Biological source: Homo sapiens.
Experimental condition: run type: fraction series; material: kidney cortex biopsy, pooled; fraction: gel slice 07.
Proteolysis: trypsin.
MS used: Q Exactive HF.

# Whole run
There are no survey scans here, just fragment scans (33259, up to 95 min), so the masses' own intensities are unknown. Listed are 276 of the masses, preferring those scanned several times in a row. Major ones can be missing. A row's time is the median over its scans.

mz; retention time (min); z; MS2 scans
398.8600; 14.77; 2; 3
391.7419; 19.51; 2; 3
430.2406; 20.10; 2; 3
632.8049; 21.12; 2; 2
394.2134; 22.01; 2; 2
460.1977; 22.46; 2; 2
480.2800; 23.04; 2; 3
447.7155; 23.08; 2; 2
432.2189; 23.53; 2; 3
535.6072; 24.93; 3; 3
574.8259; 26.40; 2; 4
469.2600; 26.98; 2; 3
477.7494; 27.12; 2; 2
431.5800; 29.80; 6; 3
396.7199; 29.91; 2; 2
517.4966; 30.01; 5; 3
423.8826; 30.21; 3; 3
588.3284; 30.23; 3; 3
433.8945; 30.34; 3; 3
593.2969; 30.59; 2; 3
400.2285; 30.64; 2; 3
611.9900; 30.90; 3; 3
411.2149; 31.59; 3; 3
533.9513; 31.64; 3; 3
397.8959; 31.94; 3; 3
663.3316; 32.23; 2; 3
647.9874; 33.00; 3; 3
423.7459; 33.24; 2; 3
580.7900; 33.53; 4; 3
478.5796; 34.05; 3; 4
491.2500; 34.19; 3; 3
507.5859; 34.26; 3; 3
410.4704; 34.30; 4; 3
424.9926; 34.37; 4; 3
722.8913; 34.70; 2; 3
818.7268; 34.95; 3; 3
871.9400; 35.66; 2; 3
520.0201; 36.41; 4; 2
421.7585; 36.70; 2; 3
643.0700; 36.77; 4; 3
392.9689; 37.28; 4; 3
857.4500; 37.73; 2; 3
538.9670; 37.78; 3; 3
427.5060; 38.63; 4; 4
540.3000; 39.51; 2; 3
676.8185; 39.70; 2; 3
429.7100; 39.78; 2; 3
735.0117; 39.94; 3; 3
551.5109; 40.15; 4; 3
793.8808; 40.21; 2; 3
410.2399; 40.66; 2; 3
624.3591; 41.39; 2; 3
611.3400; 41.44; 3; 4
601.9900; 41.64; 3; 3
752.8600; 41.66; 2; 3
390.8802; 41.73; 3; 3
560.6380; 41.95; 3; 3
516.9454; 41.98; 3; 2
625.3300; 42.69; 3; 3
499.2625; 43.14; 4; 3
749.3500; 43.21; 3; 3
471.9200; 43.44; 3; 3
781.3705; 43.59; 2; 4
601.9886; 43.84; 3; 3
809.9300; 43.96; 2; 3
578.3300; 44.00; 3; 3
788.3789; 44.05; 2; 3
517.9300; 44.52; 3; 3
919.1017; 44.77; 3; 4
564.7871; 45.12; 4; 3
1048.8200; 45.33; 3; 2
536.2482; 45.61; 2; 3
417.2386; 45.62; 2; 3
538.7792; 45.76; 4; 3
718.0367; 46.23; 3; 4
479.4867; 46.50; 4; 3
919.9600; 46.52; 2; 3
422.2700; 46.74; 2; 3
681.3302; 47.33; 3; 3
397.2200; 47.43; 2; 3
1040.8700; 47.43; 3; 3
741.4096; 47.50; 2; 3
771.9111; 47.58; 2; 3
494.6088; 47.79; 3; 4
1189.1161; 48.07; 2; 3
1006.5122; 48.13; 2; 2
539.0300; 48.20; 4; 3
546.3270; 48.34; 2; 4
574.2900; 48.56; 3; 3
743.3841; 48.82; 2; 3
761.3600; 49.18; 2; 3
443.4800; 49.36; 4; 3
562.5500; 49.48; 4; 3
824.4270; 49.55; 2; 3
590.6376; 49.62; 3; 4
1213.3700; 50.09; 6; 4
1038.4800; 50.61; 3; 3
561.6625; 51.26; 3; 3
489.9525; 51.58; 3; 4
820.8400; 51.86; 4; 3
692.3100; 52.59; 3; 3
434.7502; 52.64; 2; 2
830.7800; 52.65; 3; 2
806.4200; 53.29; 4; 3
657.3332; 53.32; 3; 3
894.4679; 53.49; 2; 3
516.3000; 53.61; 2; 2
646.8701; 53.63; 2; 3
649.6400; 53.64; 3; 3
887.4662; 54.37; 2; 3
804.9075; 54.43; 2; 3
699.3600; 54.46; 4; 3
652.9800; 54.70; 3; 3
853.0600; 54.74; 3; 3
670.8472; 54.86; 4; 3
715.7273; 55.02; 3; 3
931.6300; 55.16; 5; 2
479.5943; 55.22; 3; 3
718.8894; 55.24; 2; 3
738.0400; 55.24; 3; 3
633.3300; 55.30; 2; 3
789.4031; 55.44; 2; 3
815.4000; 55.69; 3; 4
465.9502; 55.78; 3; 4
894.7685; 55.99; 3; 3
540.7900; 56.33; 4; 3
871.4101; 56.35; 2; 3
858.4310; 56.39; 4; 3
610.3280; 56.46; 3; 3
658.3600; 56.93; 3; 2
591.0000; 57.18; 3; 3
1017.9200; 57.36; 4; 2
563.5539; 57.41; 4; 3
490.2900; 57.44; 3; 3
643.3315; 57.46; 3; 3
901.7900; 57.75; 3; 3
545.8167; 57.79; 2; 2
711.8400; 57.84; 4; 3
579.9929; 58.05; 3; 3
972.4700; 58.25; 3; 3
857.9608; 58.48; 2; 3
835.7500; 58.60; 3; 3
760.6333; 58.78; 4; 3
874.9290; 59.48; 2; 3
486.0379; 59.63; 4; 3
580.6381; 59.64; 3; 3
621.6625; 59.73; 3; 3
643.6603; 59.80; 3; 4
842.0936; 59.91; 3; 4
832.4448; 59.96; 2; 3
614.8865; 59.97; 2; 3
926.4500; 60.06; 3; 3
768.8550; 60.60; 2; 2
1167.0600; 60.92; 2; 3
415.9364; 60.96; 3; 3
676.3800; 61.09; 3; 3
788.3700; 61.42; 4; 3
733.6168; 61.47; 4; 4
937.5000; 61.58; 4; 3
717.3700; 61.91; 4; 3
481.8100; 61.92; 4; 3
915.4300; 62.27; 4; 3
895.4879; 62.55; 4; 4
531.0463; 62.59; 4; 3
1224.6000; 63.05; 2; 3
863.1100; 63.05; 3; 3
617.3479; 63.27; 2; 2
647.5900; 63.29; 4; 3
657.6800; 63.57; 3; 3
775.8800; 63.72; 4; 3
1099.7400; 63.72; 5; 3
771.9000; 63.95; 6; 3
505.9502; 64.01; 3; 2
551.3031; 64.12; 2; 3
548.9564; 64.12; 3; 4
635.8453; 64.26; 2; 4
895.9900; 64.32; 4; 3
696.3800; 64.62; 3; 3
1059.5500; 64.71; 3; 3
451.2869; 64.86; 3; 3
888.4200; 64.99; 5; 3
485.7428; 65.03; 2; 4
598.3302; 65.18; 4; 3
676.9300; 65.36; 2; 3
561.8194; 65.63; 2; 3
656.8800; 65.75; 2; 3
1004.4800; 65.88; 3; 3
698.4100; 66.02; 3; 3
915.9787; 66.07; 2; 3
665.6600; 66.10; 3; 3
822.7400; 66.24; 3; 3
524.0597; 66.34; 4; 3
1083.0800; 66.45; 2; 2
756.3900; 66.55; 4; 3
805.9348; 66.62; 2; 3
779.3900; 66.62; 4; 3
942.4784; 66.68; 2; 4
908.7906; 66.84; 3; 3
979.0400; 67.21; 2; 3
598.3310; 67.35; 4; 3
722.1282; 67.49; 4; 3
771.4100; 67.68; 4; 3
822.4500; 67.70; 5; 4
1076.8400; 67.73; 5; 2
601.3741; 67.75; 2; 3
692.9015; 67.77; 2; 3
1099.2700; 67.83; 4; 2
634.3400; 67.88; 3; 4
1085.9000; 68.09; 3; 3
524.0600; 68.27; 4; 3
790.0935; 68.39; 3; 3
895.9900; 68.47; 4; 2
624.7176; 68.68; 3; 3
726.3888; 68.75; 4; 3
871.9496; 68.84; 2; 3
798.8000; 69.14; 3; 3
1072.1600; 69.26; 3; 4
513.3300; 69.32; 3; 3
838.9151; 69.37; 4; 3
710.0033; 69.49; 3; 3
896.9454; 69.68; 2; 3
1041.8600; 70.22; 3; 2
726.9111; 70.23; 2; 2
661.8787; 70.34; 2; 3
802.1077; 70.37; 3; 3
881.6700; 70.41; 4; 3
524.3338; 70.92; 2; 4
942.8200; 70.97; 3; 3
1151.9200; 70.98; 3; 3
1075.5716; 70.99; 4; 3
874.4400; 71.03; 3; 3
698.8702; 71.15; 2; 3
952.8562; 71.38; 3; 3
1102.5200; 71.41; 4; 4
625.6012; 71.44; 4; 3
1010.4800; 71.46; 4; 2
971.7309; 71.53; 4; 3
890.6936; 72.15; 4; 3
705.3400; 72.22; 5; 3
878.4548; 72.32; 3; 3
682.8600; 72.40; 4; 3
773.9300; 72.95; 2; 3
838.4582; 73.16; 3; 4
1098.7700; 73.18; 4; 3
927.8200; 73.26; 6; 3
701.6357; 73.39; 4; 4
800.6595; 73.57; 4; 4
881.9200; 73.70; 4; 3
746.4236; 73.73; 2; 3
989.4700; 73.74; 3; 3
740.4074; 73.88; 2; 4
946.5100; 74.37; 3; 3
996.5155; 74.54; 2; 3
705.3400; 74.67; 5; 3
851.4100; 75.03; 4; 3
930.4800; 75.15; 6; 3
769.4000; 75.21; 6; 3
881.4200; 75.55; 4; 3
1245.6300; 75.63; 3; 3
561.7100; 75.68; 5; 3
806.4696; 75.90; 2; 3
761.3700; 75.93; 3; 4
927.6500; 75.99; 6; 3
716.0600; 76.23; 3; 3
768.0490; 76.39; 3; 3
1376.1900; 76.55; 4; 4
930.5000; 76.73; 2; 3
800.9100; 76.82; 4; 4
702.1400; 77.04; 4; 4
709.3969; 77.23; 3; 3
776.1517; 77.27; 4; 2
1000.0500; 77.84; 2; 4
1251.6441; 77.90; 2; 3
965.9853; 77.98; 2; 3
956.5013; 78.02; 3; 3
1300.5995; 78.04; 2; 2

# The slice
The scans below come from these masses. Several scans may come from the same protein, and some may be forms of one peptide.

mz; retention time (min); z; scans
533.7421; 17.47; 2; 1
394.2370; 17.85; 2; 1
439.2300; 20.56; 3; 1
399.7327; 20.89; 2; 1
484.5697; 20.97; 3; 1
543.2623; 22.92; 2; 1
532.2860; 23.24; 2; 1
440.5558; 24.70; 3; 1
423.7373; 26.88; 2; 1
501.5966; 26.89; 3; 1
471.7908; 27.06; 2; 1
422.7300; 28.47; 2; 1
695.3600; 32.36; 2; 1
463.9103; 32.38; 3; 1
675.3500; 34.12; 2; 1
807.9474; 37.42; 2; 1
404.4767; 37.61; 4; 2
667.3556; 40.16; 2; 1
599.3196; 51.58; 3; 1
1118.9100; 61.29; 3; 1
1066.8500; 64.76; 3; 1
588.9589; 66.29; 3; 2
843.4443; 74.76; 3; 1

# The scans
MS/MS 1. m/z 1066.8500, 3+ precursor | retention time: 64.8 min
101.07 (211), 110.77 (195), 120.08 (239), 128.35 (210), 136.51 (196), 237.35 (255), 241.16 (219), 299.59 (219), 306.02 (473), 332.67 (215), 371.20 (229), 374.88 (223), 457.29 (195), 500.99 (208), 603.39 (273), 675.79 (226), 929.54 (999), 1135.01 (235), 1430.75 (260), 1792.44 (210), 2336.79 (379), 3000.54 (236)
Likeliest peptide: ELDFWQEGWRLEHENPSDPQTPLVFK picked at isotope +1
Estimated confidence: 0.55
Runners-up: none found
Protein: Presequence protease, mitochondrial (PITRM1, Q5JRX3), if the peptide is right
Labelled peaks:
101.07,immonium Q
120.08,immonium F
603.39,y5
929.54,y8
1135.01,b18++

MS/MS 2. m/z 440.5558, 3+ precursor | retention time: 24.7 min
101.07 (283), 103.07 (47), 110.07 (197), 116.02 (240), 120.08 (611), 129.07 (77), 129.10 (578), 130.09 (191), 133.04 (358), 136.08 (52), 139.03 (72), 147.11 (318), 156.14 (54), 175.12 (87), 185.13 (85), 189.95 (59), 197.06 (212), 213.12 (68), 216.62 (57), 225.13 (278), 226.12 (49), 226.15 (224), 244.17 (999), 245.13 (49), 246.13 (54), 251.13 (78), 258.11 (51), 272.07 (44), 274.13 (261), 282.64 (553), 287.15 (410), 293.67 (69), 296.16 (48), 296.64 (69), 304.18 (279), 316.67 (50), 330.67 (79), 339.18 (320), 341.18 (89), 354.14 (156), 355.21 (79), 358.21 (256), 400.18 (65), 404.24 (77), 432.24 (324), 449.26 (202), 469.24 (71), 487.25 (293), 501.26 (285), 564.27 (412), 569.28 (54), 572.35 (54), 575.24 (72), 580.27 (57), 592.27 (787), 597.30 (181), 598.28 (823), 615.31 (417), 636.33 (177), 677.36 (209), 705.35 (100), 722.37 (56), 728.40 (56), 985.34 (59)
Likeliest peptide: FRQC(cam)LQENPK
Estimated confidence: 0.99
Runners-up: none found
Protein: Presequence protease, mitochondrial (PITRM1, Q5JRX3)
Labelled peaks:
101.07,immonium Q
120.08,immonium F
129.10,y1-H2O
130.09,y1-NH3
133.04,immonium C(cam)
147.11,y1
216.62,b3++
226.15,y2-H2O
244.17,y2
258.11,int QE
287.15,b2-NH3
296.64,b4++
304.18,b2
341.18,y3-NH3
358.21,y3
404.24,a3
432.24,b3
469.24,y4-H2O
487.25,y4
564.27,a4
575.24,b4-NH3
592.27,b4
597.30,y5-H2O
598.28,y5-NH3
615.31,y5
677.36,a5
705.35,b5

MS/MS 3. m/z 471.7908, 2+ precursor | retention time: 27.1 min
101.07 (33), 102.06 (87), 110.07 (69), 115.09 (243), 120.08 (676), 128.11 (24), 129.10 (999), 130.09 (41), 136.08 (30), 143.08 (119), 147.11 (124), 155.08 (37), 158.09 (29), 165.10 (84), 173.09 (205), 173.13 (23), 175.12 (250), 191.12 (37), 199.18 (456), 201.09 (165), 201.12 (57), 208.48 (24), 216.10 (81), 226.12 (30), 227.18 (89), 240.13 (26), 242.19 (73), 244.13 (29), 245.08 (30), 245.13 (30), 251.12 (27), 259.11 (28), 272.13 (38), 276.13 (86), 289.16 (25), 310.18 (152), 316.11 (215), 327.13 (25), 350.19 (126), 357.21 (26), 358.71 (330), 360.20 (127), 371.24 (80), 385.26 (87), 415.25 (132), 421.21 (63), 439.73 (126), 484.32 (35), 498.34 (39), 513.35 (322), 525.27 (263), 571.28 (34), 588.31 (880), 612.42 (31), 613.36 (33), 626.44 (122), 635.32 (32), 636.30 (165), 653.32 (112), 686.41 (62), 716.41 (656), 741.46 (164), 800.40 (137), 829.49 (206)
Likeliest peptide: ILKDIANR
Estimated confidence: 0.98
Runners-up: none found
Protein: Isoleucine--tRNA ligase, mitochondrial (IARS2, Q9NSE4)
Labelled peaks:
158.09,y1-NH3
175.12,y1
199.18,a2
227.18,b2
272.13,y2-NH3
289.16,y2
350.19,y6-NH3++
357.21,int LKD
358.71,y6++
360.20,y3
415.25,y7++
571.28,y5-NH3
588.31,y5
716.41,y6
829.49,y7
Looks chimeric with: VTEKIPVR (2+), giving b2 201.12, y3 371.24, y4 484.32, y5 612.42, y6 741.46

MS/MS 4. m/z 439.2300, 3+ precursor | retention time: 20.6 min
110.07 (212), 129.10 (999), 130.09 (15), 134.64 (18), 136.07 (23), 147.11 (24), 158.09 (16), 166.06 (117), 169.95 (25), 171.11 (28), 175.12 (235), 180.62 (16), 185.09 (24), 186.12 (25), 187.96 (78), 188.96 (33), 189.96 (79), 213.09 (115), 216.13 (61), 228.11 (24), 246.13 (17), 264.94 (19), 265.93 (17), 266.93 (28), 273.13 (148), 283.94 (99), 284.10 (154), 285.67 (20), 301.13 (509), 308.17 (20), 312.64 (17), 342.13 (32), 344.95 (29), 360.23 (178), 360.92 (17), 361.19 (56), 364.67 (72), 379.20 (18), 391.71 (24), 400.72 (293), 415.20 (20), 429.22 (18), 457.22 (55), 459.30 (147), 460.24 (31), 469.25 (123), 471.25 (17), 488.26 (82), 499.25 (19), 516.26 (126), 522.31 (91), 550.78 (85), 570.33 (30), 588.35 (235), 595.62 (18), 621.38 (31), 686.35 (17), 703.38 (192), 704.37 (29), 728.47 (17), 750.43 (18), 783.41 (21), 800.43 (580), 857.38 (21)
Likeliest peptide: SKYHPDEVGKR
Estimated confidence: 0.99
Runners-up: none found
Protein: Serrate RNA effector molecule homolog (SRRT, Q9BXP5)
Labelled peaks:
110.07,immonium H
136.07,immonium Y
158.09,y1-NH3
175.12,y1
180.62,y3++
185.09,int PD-CO
186.12,int GK
213.09,int PD
216.13,b2
273.13,int YH-CO
285.67,y5-H2O++
301.13,int YH
342.13,int PDE
360.23,y3
361.19,b3-H2O
364.67,b6++
379.20,b3
391.71,y7-H2O++
400.72,y7++
459.30,y4
460.24,y8-H2O++
469.25,y8++
488.26,a4
516.26,b4
550.78,y9++
570.33,y5-H2O
588.35,y5
686.35,y6-NH3
703.38,y6
783.41,y7-NH3
800.43,y7
857.38,b7

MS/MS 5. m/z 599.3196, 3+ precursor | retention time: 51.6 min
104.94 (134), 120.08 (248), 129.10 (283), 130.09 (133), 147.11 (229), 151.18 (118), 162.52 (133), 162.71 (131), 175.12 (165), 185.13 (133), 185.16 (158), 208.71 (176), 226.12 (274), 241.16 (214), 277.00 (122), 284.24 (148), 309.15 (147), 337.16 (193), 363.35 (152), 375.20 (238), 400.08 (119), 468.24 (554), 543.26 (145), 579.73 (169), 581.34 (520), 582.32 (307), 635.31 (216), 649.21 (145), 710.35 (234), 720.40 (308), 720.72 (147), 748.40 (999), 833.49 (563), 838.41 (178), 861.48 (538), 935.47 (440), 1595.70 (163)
Likeliest peptide: YRDTVLLPQTSFPMK
Estimated confidence: 0.99
Runners-up: none found
Protein: Isoleucine--tRNA ligase, mitochondrial (IARS2, Q9NSE4)
Labelled peaks:
120.08,immonium F
129.10,y1-H2O
130.09,y1-NH3
147.11,y1
226.12,int PQ
309.15,b5-H2O++
375.20,y3
468.24,y8++
635.31,b5
710.35,y6
720.40,a6
748.40,b6
833.49,a7
838.41,y7
861.48,b7
935.47,y8

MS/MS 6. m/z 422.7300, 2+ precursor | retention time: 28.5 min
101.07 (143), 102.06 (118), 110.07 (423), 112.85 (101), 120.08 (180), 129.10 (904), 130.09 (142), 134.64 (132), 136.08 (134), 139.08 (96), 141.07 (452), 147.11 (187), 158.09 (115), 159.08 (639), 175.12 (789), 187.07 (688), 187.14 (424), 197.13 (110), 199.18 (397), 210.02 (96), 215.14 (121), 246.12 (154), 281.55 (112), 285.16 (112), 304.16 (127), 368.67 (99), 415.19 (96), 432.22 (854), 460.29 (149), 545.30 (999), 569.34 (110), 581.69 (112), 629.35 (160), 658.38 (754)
Likeliest peptide: GELIQER
Estimated confidence: 0.98
Runners-up: none found
Protein: Phosphatidate phosphatase LPIN2 (LPIN2, Q92539)
Labelled peaks:
101.07,immonium Q
102.06,immonium E
158.09,y1-NH3
159.08,a2
175.12,y1
187.07,b2
304.16,y2
415.19,y3-NH3
432.22,y3
545.30,y4
658.38,y5

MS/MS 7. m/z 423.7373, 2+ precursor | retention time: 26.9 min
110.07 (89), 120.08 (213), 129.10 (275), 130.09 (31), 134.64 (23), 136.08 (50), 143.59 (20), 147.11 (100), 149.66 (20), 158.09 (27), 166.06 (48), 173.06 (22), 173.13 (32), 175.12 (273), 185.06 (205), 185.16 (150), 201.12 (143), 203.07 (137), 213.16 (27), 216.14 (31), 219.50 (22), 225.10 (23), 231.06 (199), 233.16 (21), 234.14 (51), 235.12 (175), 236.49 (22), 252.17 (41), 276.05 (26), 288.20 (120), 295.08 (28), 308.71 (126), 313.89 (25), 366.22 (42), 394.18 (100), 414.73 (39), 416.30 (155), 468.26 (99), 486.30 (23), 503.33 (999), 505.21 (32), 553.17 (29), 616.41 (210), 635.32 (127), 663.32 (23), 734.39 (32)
Likeliest peptide: DDISKLR
Estimated confidence: 0.99
Runners-up: none found
Protein: Isoleucine--tRNA ligase, mitochondrial (IARS2, Q9NSE4)
Labelled peaks:
158.09,y1-NH3
173.13,int IS-CO
175.12,y1
201.12,int IS
203.07,a2
216.14,int SK
231.06,b2
252.17,y4++
288.20,y2
308.71,y5++
366.22,y6++
414.73,prec-H2O++
416.30,y3
486.30,y4-NH3
503.33,y4
616.41,y5

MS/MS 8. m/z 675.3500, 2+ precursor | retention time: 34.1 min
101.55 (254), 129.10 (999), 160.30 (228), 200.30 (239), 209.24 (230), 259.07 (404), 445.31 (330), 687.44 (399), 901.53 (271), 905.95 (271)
Likeliest peptide: EM(ox)TADVIELKGK
Estimated confidence: 0.90
Runners-up: none found
Protein: Isoleucine--tRNA ligase, mitochondrial (IARS2, Q9NSE4)
Labelled peaks:
129.10,y1-H2O
259.07,b2-H2O
445.31,y4
687.44,y6
901.53,y8

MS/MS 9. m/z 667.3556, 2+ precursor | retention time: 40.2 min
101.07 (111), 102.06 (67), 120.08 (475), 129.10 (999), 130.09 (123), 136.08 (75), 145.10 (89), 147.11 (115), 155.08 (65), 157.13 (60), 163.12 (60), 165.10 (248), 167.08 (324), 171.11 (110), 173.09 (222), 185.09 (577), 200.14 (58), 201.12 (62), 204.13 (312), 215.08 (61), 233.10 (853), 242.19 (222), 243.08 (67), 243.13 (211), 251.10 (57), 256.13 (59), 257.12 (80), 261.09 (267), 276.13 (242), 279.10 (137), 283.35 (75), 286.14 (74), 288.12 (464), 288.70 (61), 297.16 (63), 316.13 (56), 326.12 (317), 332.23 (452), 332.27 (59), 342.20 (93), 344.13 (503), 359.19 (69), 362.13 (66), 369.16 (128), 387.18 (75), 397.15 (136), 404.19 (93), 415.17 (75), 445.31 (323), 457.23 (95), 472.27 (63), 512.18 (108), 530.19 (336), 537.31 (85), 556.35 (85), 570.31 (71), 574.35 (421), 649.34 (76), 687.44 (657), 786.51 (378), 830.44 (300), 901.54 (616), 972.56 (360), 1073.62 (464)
Compared with scan 8, the neutral mass is about 15.99 Da lighter. Shared peaks include that scan's y4, y6 and y8.
Likeliest peptide: EMTADVIELKGK
Estimated confidence: 0.99
Runners-up: none found
Protein: Isoleucine--tRNA ligase, mitochondrial (IARS2, Q9NSE4)
Labelled peaks:
102.06,a1
129.10,y1-H2O
130.09,y1-NH3
145.10,int TA-CO
147.11,y1
155.08,int TA-H2O
173.09,int TA
204.13,y2
233.10,a2
242.19,int LK
243.08,b2-H2O
243.13,int IE
261.09,b2
286.14,int ADV
288.12,int TAD
332.23,y3
342.20,int VIE
344.13,b3-H2O
362.13,b3
415.17,b4-H2O
445.31,y4
457.23,int DVIE
530.19,b5-H2O
537.31,y10++
556.35,y5-H2O
574.35,y5
687.44,y6
786.51,y7
901.54,y8
972.56,y9
1073.62,y10

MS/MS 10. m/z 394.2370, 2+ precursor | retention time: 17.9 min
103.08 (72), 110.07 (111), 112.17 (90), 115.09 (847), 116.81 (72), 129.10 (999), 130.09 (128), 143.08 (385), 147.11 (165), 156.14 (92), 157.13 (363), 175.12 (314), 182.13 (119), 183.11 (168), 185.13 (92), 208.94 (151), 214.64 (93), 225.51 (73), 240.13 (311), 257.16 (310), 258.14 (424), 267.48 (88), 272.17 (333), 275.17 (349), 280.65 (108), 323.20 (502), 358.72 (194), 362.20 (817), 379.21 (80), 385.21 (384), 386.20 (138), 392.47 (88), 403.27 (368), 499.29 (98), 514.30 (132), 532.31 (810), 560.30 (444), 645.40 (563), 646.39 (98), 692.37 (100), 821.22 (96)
Likeliest peptide: AAIEKQK
Estimated confidence: 0.99
Runners-up: none found
Protein: Isoleucine--tRNA ligase, mitochondrial (IARS2, Q9NSE4)
Labelled peaks:
115.09,a2
129.10,y1-H2O
130.09,y1-NH3
143.08,b2
147.11,y1
157.13,int AI-CO
185.13,int AI
257.16,b5++
258.14,y2-NH3
275.17,y2
323.20,y5++
358.72,y6++
385.21,b4
386.20,int EKQ
403.27,y3
499.29,int IEKQ
514.30,y4-H2O
532.31,y4
645.40,y5

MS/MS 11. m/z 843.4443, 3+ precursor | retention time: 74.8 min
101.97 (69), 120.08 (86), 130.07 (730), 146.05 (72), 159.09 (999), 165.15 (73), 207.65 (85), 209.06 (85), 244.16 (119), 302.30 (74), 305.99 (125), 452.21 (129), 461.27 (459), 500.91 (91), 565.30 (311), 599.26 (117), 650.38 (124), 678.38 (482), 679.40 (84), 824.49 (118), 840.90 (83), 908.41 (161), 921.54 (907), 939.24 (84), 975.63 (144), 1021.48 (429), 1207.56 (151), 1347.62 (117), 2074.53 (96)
Likeliest peptide: (ac)-LVEQHGSDIWWTLPPEQLLPK
Estimated confidence: 0.35
Runners-up: none found
Protein: Isoleucine--tRNA ligase, mitochondrial (IARS2, Q9NSE4), if the peptide is right
Labelled peaks:
159.09,immonium W
244.16,y2
452.21,int PPEQ
461.27,y8++
565.30,int PPEQL
678.38,int PPEQLL
824.49,y7
908.41,b8
921.54,y8
1021.48,b9
1207.56,b10

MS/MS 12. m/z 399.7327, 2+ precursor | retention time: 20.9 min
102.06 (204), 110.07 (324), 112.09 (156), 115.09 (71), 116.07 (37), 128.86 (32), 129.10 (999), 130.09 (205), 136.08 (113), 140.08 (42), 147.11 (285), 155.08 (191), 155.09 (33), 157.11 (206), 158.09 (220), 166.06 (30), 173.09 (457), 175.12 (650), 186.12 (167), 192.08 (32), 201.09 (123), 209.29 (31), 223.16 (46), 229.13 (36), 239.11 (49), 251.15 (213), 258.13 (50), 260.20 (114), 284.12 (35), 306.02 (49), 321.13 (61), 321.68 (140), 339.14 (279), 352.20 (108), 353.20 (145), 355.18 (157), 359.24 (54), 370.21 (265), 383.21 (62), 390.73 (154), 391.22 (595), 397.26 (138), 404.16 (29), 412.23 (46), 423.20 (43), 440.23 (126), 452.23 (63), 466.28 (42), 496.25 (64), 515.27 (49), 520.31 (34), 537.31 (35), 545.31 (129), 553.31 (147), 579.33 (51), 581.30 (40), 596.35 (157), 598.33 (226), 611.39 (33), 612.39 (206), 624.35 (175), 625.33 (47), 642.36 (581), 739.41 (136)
Likeliest peptide: RPGELAR
Estimated confidence: 0.95
Runners-up: none found
Protein: Disabled homolog 2-interacting protein (DAB2IP, Q5VWQ8)
Labelled peaks:
102.06,immonium E
112.09,immonium R-NH3
157.11,y1-H2O
158.09,y1-NH3
175.12,y1
229.13,y2-NH3
284.12,int PGE
321.68,y6++
359.24,y3
390.73,prec-H2O++
391.22,prec-NH3++
412.23,a4
423.20,b4-NH3
440.23,b4
545.31,y5
553.31,b5
596.35,a6
624.35,b6
625.33,y6-NH3
642.36,y6

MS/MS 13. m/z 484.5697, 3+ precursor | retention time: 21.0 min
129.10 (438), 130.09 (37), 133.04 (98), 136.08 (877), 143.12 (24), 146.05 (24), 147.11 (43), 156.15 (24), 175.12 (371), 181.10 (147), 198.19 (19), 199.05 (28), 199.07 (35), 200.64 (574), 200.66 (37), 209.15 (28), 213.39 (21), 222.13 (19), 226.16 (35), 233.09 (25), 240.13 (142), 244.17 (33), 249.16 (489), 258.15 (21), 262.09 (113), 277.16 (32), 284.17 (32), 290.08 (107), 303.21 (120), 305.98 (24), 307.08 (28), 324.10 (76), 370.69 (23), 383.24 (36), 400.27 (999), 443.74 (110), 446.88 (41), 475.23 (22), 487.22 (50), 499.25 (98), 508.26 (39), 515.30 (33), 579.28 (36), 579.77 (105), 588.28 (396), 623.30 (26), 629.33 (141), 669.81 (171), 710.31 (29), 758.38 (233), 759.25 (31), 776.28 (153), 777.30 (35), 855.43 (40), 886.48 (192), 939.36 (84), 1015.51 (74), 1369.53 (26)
Likeliest peptide: LYC(cam)EKENDPKR
Estimated confidence: 0.99
Runners-up: none found
Protein: Isoleucine--tRNA ligase, mitochondrial (IARS2, Q9NSE4)
Labelled peaks:
133.04,immonium C(cam)
136.08,immonium Y
175.12,y1
200.64,y3++
226.16,int PK
249.16,a2
258.15,y4++
262.09,int C(cam)E-CO
277.16,b2
290.08,int C(cam)E
303.21,y2
324.10,int YC(cam)
370.69,y6-H2O++
383.24,y3-NH3
400.27,y3
443.74,y7++
446.88,y10+++
487.22,int KEND
499.25,y8-H2O++
508.26,y8++
515.30,y4
579.28,y9-H2O++
579.77,y9-NH3++
588.28,y9++
629.33,y5
669.81,y10++
758.38,y6
886.48,y7
1015.51,y8

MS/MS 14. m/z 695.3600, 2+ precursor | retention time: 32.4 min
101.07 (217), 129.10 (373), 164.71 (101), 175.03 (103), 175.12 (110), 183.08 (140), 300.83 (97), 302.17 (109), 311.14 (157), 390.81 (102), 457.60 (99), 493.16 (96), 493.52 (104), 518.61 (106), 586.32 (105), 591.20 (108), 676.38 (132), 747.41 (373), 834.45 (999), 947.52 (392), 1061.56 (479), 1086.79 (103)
Likeliest peptide: EAQNLSAMEIRK
Estimated confidence: 0.90
Runners-up: none found
Protein: Isoleucine--tRNA ligase, mitochondrial (IARS2, Q9NSE4)
Labelled peaks:
101.07,immonium Q
129.10,y1-H2O
183.08,b2-H2O
311.14,b3-H2O
586.32,y10-H2O++
676.38,y5
747.41,y6
834.45,y7
947.52,y8
1061.56,y9

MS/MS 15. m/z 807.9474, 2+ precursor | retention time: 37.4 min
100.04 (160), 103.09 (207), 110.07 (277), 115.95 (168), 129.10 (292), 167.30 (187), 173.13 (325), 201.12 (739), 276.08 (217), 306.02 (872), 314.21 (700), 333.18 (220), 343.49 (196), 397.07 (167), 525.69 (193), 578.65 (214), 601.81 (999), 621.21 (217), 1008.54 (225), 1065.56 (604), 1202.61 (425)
Likeliest peptide: TVIVHGFTLGEKGEK
Estimated confidence: 0.90
Runners-up: none found
Protein: Isoleucine--tRNA ligase, mitochondrial (IARS2, Q9NSE4)
Labelled peaks:
110.07,immonium H
129.10,y1-H2O
173.13,a2
201.12,b2
314.21,b3
333.18,y3
601.81,y11++
1008.54,y9
1065.56,y10
1202.61,y11

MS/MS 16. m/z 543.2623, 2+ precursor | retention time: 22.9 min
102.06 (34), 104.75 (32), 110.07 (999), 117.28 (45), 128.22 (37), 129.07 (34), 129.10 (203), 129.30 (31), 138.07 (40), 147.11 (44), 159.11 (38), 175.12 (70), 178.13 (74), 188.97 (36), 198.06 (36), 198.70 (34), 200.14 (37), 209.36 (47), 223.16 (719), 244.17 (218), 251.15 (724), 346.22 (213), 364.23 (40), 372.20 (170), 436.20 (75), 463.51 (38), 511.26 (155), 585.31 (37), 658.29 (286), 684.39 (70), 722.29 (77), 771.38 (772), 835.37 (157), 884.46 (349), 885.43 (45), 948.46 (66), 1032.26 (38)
Likeliest peptide: HLLNGDNM(ox)R
Estimated confidence: 0.99
Runners-up: none found
Protein: Presequence protease, mitochondrial (PITRM1, Q5JRX3)
Labelled peaks:
110.07,immonium H
175.12,y1
223.16,a2
251.15,b2
346.22,b3-H2O
364.23,b3
372.20,y3-CH4SO
436.20,y3
511.26,prec-CH4SO++
658.29,y6-CH4SO
722.29,y6
771.38,y7-CH4SO
835.37,y7
884.46,y8-CH4SO
948.46,y8

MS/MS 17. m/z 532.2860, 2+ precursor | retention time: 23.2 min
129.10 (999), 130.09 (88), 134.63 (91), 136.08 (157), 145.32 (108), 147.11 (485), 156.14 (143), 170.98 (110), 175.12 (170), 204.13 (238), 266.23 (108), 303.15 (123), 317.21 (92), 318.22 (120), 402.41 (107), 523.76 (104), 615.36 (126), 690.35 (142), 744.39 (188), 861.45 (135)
Likeliest peptide: none found

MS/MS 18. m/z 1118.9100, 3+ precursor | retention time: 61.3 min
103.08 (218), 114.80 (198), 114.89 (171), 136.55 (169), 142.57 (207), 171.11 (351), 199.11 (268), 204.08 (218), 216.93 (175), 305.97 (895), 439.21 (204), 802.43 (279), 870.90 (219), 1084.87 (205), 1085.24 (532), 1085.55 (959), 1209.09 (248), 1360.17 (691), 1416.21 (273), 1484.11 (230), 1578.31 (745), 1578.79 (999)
Likeliest peptide: TPPNLLSTLQYPRPSSGTLASASPDWVGPSTR picked at isotope +1
Estimated confidence: 0.40
Runners-up: TPPN(deam)LLSTLQYPRPSSGTLASASPDWVGPSTR, 0.20
Protein: Disabled homolog 2-interacting protein (DAB2IP, Q5VWQ8), if the peptide is right
Labelled peaks under the best match:
171.11,a2
199.11,b2
802.43,y7
1209.09,y23++
1416.21,y27++
1578.31,y30++

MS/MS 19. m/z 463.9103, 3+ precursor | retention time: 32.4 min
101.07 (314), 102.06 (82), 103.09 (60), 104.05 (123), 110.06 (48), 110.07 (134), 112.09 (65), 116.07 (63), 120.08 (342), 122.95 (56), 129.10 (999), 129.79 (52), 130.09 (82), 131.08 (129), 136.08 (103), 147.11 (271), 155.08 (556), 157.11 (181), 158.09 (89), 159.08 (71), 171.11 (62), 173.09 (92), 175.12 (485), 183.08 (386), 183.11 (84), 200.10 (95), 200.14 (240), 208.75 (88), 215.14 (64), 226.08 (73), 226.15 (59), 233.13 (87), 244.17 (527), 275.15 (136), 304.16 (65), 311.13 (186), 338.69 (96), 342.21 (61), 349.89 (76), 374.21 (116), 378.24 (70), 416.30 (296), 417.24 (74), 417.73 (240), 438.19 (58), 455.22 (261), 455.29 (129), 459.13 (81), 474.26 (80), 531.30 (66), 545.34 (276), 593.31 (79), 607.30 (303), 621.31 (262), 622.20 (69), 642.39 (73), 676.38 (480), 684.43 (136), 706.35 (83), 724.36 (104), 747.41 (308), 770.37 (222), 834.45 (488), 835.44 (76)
The same neutral mass as scan 14, at another charge and at about the same time. Shared peaks include that scan's y5, y6 and y7.
Likeliest peptide: EAQNLSAMEIRK
Estimated confidence: 0.99
Runners-up: none found
Protein: Isoleucine--tRNA ligase, mitochondrial (IARS2, Q9NSE4)
Labelled peaks:
101.07,immonium Q
102.06,a1
104.05,immonium M
112.09,immonium R-NH3
129.10,y1-H2O
130.09,y1-NH3
147.11,y1
173.09,a2
183.08,b2-H2O
200.14,y3-NH3++
311.13,b3-H2O
338.69,y5++
374.21,y6++
416.30,y3
417.73,y7++
531.30,y9++
545.34,y4
676.38,y5
747.41,y6
834.45,y7

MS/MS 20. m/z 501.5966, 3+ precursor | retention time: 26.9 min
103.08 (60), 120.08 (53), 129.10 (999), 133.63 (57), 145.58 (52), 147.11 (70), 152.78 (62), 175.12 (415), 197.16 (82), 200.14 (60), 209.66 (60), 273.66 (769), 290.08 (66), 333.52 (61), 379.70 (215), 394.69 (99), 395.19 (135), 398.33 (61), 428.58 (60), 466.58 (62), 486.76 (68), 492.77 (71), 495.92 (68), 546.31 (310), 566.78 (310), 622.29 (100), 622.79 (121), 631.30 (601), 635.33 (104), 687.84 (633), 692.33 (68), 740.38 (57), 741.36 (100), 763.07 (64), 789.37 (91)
Likeliest peptide: KLEC(cam)TLPDGTGRR
Estimated confidence: 0.99
Runners-up: none found
Protein: Nidogen-2 (NID2, Q14112)
Labelled peaks:
175.12,y1
273.66,y5++
379.70,y7++
486.76,y9++
495.92,prec-NH3+++
546.31,y5
566.78,y10++
622.29,y11-H2O++
622.79,y11-H2O++ iso1
631.30,y11++
687.84,y12++
740.38,y7-H2O
741.36,y7-NH3

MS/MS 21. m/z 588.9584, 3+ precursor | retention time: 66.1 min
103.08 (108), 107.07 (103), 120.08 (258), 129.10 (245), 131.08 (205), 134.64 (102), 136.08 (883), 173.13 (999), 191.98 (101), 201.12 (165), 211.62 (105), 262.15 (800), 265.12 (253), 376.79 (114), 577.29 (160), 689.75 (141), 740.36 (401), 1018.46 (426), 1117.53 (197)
Likeliest peptide: SLGFDKVFMYLSDSR
Estimated confidence: 0.90
Runners-up: none found
Protein: Uromodulin (UMOD, P07911)
Labelled peaks:
120.08,immonium F
136.08,immonium Y
173.13,a2
201.12,b2
262.15,y2
577.29,y5
740.36,y6
1018.46,y8
1117.53,y9

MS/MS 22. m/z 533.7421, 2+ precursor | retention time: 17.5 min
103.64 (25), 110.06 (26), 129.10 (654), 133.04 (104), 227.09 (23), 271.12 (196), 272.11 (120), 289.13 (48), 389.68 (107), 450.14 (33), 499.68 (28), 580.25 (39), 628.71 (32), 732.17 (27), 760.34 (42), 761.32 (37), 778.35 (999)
Likeliest peptide: C(cam)KPTC(cam)SGTR
Estimated confidence: 0.90
Runners-up: none found
Protein: Uromodulin (UMOD, P07911)
Labelled peaks:
133.04,a1
271.12,b2-H2O
272.11,b2-NH3
289.13,b2
389.68,y7++
580.25,y5
760.34,y7-H2O
761.32,y7-NH3
778.35,y7

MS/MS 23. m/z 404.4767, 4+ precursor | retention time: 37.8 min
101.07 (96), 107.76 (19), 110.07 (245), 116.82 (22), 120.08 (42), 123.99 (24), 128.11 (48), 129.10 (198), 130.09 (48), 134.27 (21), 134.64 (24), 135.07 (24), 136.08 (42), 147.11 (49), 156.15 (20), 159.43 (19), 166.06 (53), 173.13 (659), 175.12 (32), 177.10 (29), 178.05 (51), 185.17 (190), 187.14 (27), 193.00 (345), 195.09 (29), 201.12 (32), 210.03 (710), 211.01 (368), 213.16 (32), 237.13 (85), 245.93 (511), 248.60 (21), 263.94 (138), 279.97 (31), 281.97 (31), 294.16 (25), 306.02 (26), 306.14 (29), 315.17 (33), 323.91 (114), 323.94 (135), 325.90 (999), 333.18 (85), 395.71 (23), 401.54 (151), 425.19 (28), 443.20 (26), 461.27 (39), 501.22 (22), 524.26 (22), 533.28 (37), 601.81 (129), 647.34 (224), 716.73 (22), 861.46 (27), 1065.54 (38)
The same neutral mass as scan 15, at another charge and at about the same time. Recurring here: that scan's b2, y3, y10 and y11++.
Likeliest peptide: TVIVHGFTLGEKGEK
Estimated confidence: 0.99
Runners-up: none found
Protein: Isoleucine--tRNA ligase, mitochondrial (IARS2, Q9NSE4)
Labelled peaks:
110.07,immonium H
120.08,immonium F
129.10,y1-H2O
130.09,y1-NH3
147.11,y1
173.13,a2
201.12,b2
294.16,int VHG
315.17,y3-H2O
333.18,y3
401.54,y11+++
443.20,int HGFT
461.27,y4
533.28,y10++
601.81,y11++
647.34,y6
861.46,y8
1065.54,y10

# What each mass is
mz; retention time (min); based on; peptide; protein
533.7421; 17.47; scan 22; C(cam)KPTC(cam)SGTR; UMOD
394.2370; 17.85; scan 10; AAIEKQK; IARS2
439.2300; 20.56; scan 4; SKYHPDEVGKR; SRRT
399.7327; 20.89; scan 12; RPGELAR; DAB2IP
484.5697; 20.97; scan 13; LYC(cam)EKENDPKR; IARS2
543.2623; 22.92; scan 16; HLLNGDNM(ox)R; PITRM1
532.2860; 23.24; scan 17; unassigned; -
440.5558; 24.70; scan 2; FRQC(cam)LQENPK; PITRM1
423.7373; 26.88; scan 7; DDISKLR; IARS2
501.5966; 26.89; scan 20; KLEC(cam)TLPDGTGRR; NID2
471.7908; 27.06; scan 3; ILKDIANR; IARS2
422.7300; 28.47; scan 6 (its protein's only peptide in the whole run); GELIQER; LPIN2 (rests on one peptide)
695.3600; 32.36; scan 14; EAQNLSAMEIRK; IARS2
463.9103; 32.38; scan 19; EAQNLSAMEIRK; IARS2
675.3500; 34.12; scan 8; EM(ox)TADVIELKGK; IARS2
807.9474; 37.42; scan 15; TVIVHGFTLGEKGEK; IARS2
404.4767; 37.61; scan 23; TVIVHGFTLGEKGEK; IARS2
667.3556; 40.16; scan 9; EMTADVIELKGK; IARS2
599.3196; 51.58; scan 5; YRDTVLLPQTSFPMK; IARS2
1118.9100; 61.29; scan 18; TPPNLLSTLQYPRPSSGTLASASPDWVGPSTR picked at isotope +1 (only a guess); DAB2IP, if the peptide is right
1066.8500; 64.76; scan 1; ELDFWQEGWRLEHENPSDPQTPLVFK picked at isotope +1 (uncertain); PITRM1, if the peptide is right
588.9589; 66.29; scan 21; SLGFDKVFMYLSDSR; UMOD
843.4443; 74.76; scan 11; (ac)-LVEQHGSDIWWTLPPEQLLPK (only a guess); IARS2, if the peptide is right

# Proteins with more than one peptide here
- Scans 2 and 16: 2 peptides of Presequence protease, mitochondrial (PITRM1, Q5JRX3). These scans cover residues 474-483 and 771-779 of its 1037 residues. Scan 1 may belong here too.
- Scans 3, 5, 7, 8, 9, 10, 13, 14, 15, 19 and 23: 8 peptides of Isoleucine--tRNA ligase, mitochondrial (IARS2, Q9NSE4). These scans cover residues 60-74, 131-138, 171-182, 190-196, 650-664, 721-727, 806-816 and 948-959 of its 1012 residues. Scan 11 may belong here too.
- Scans 21 and 22: 2 peptides of Uromodulin (UMOD, P07911). These scans cover residues 351-365 and 578-586 of its 640 residues.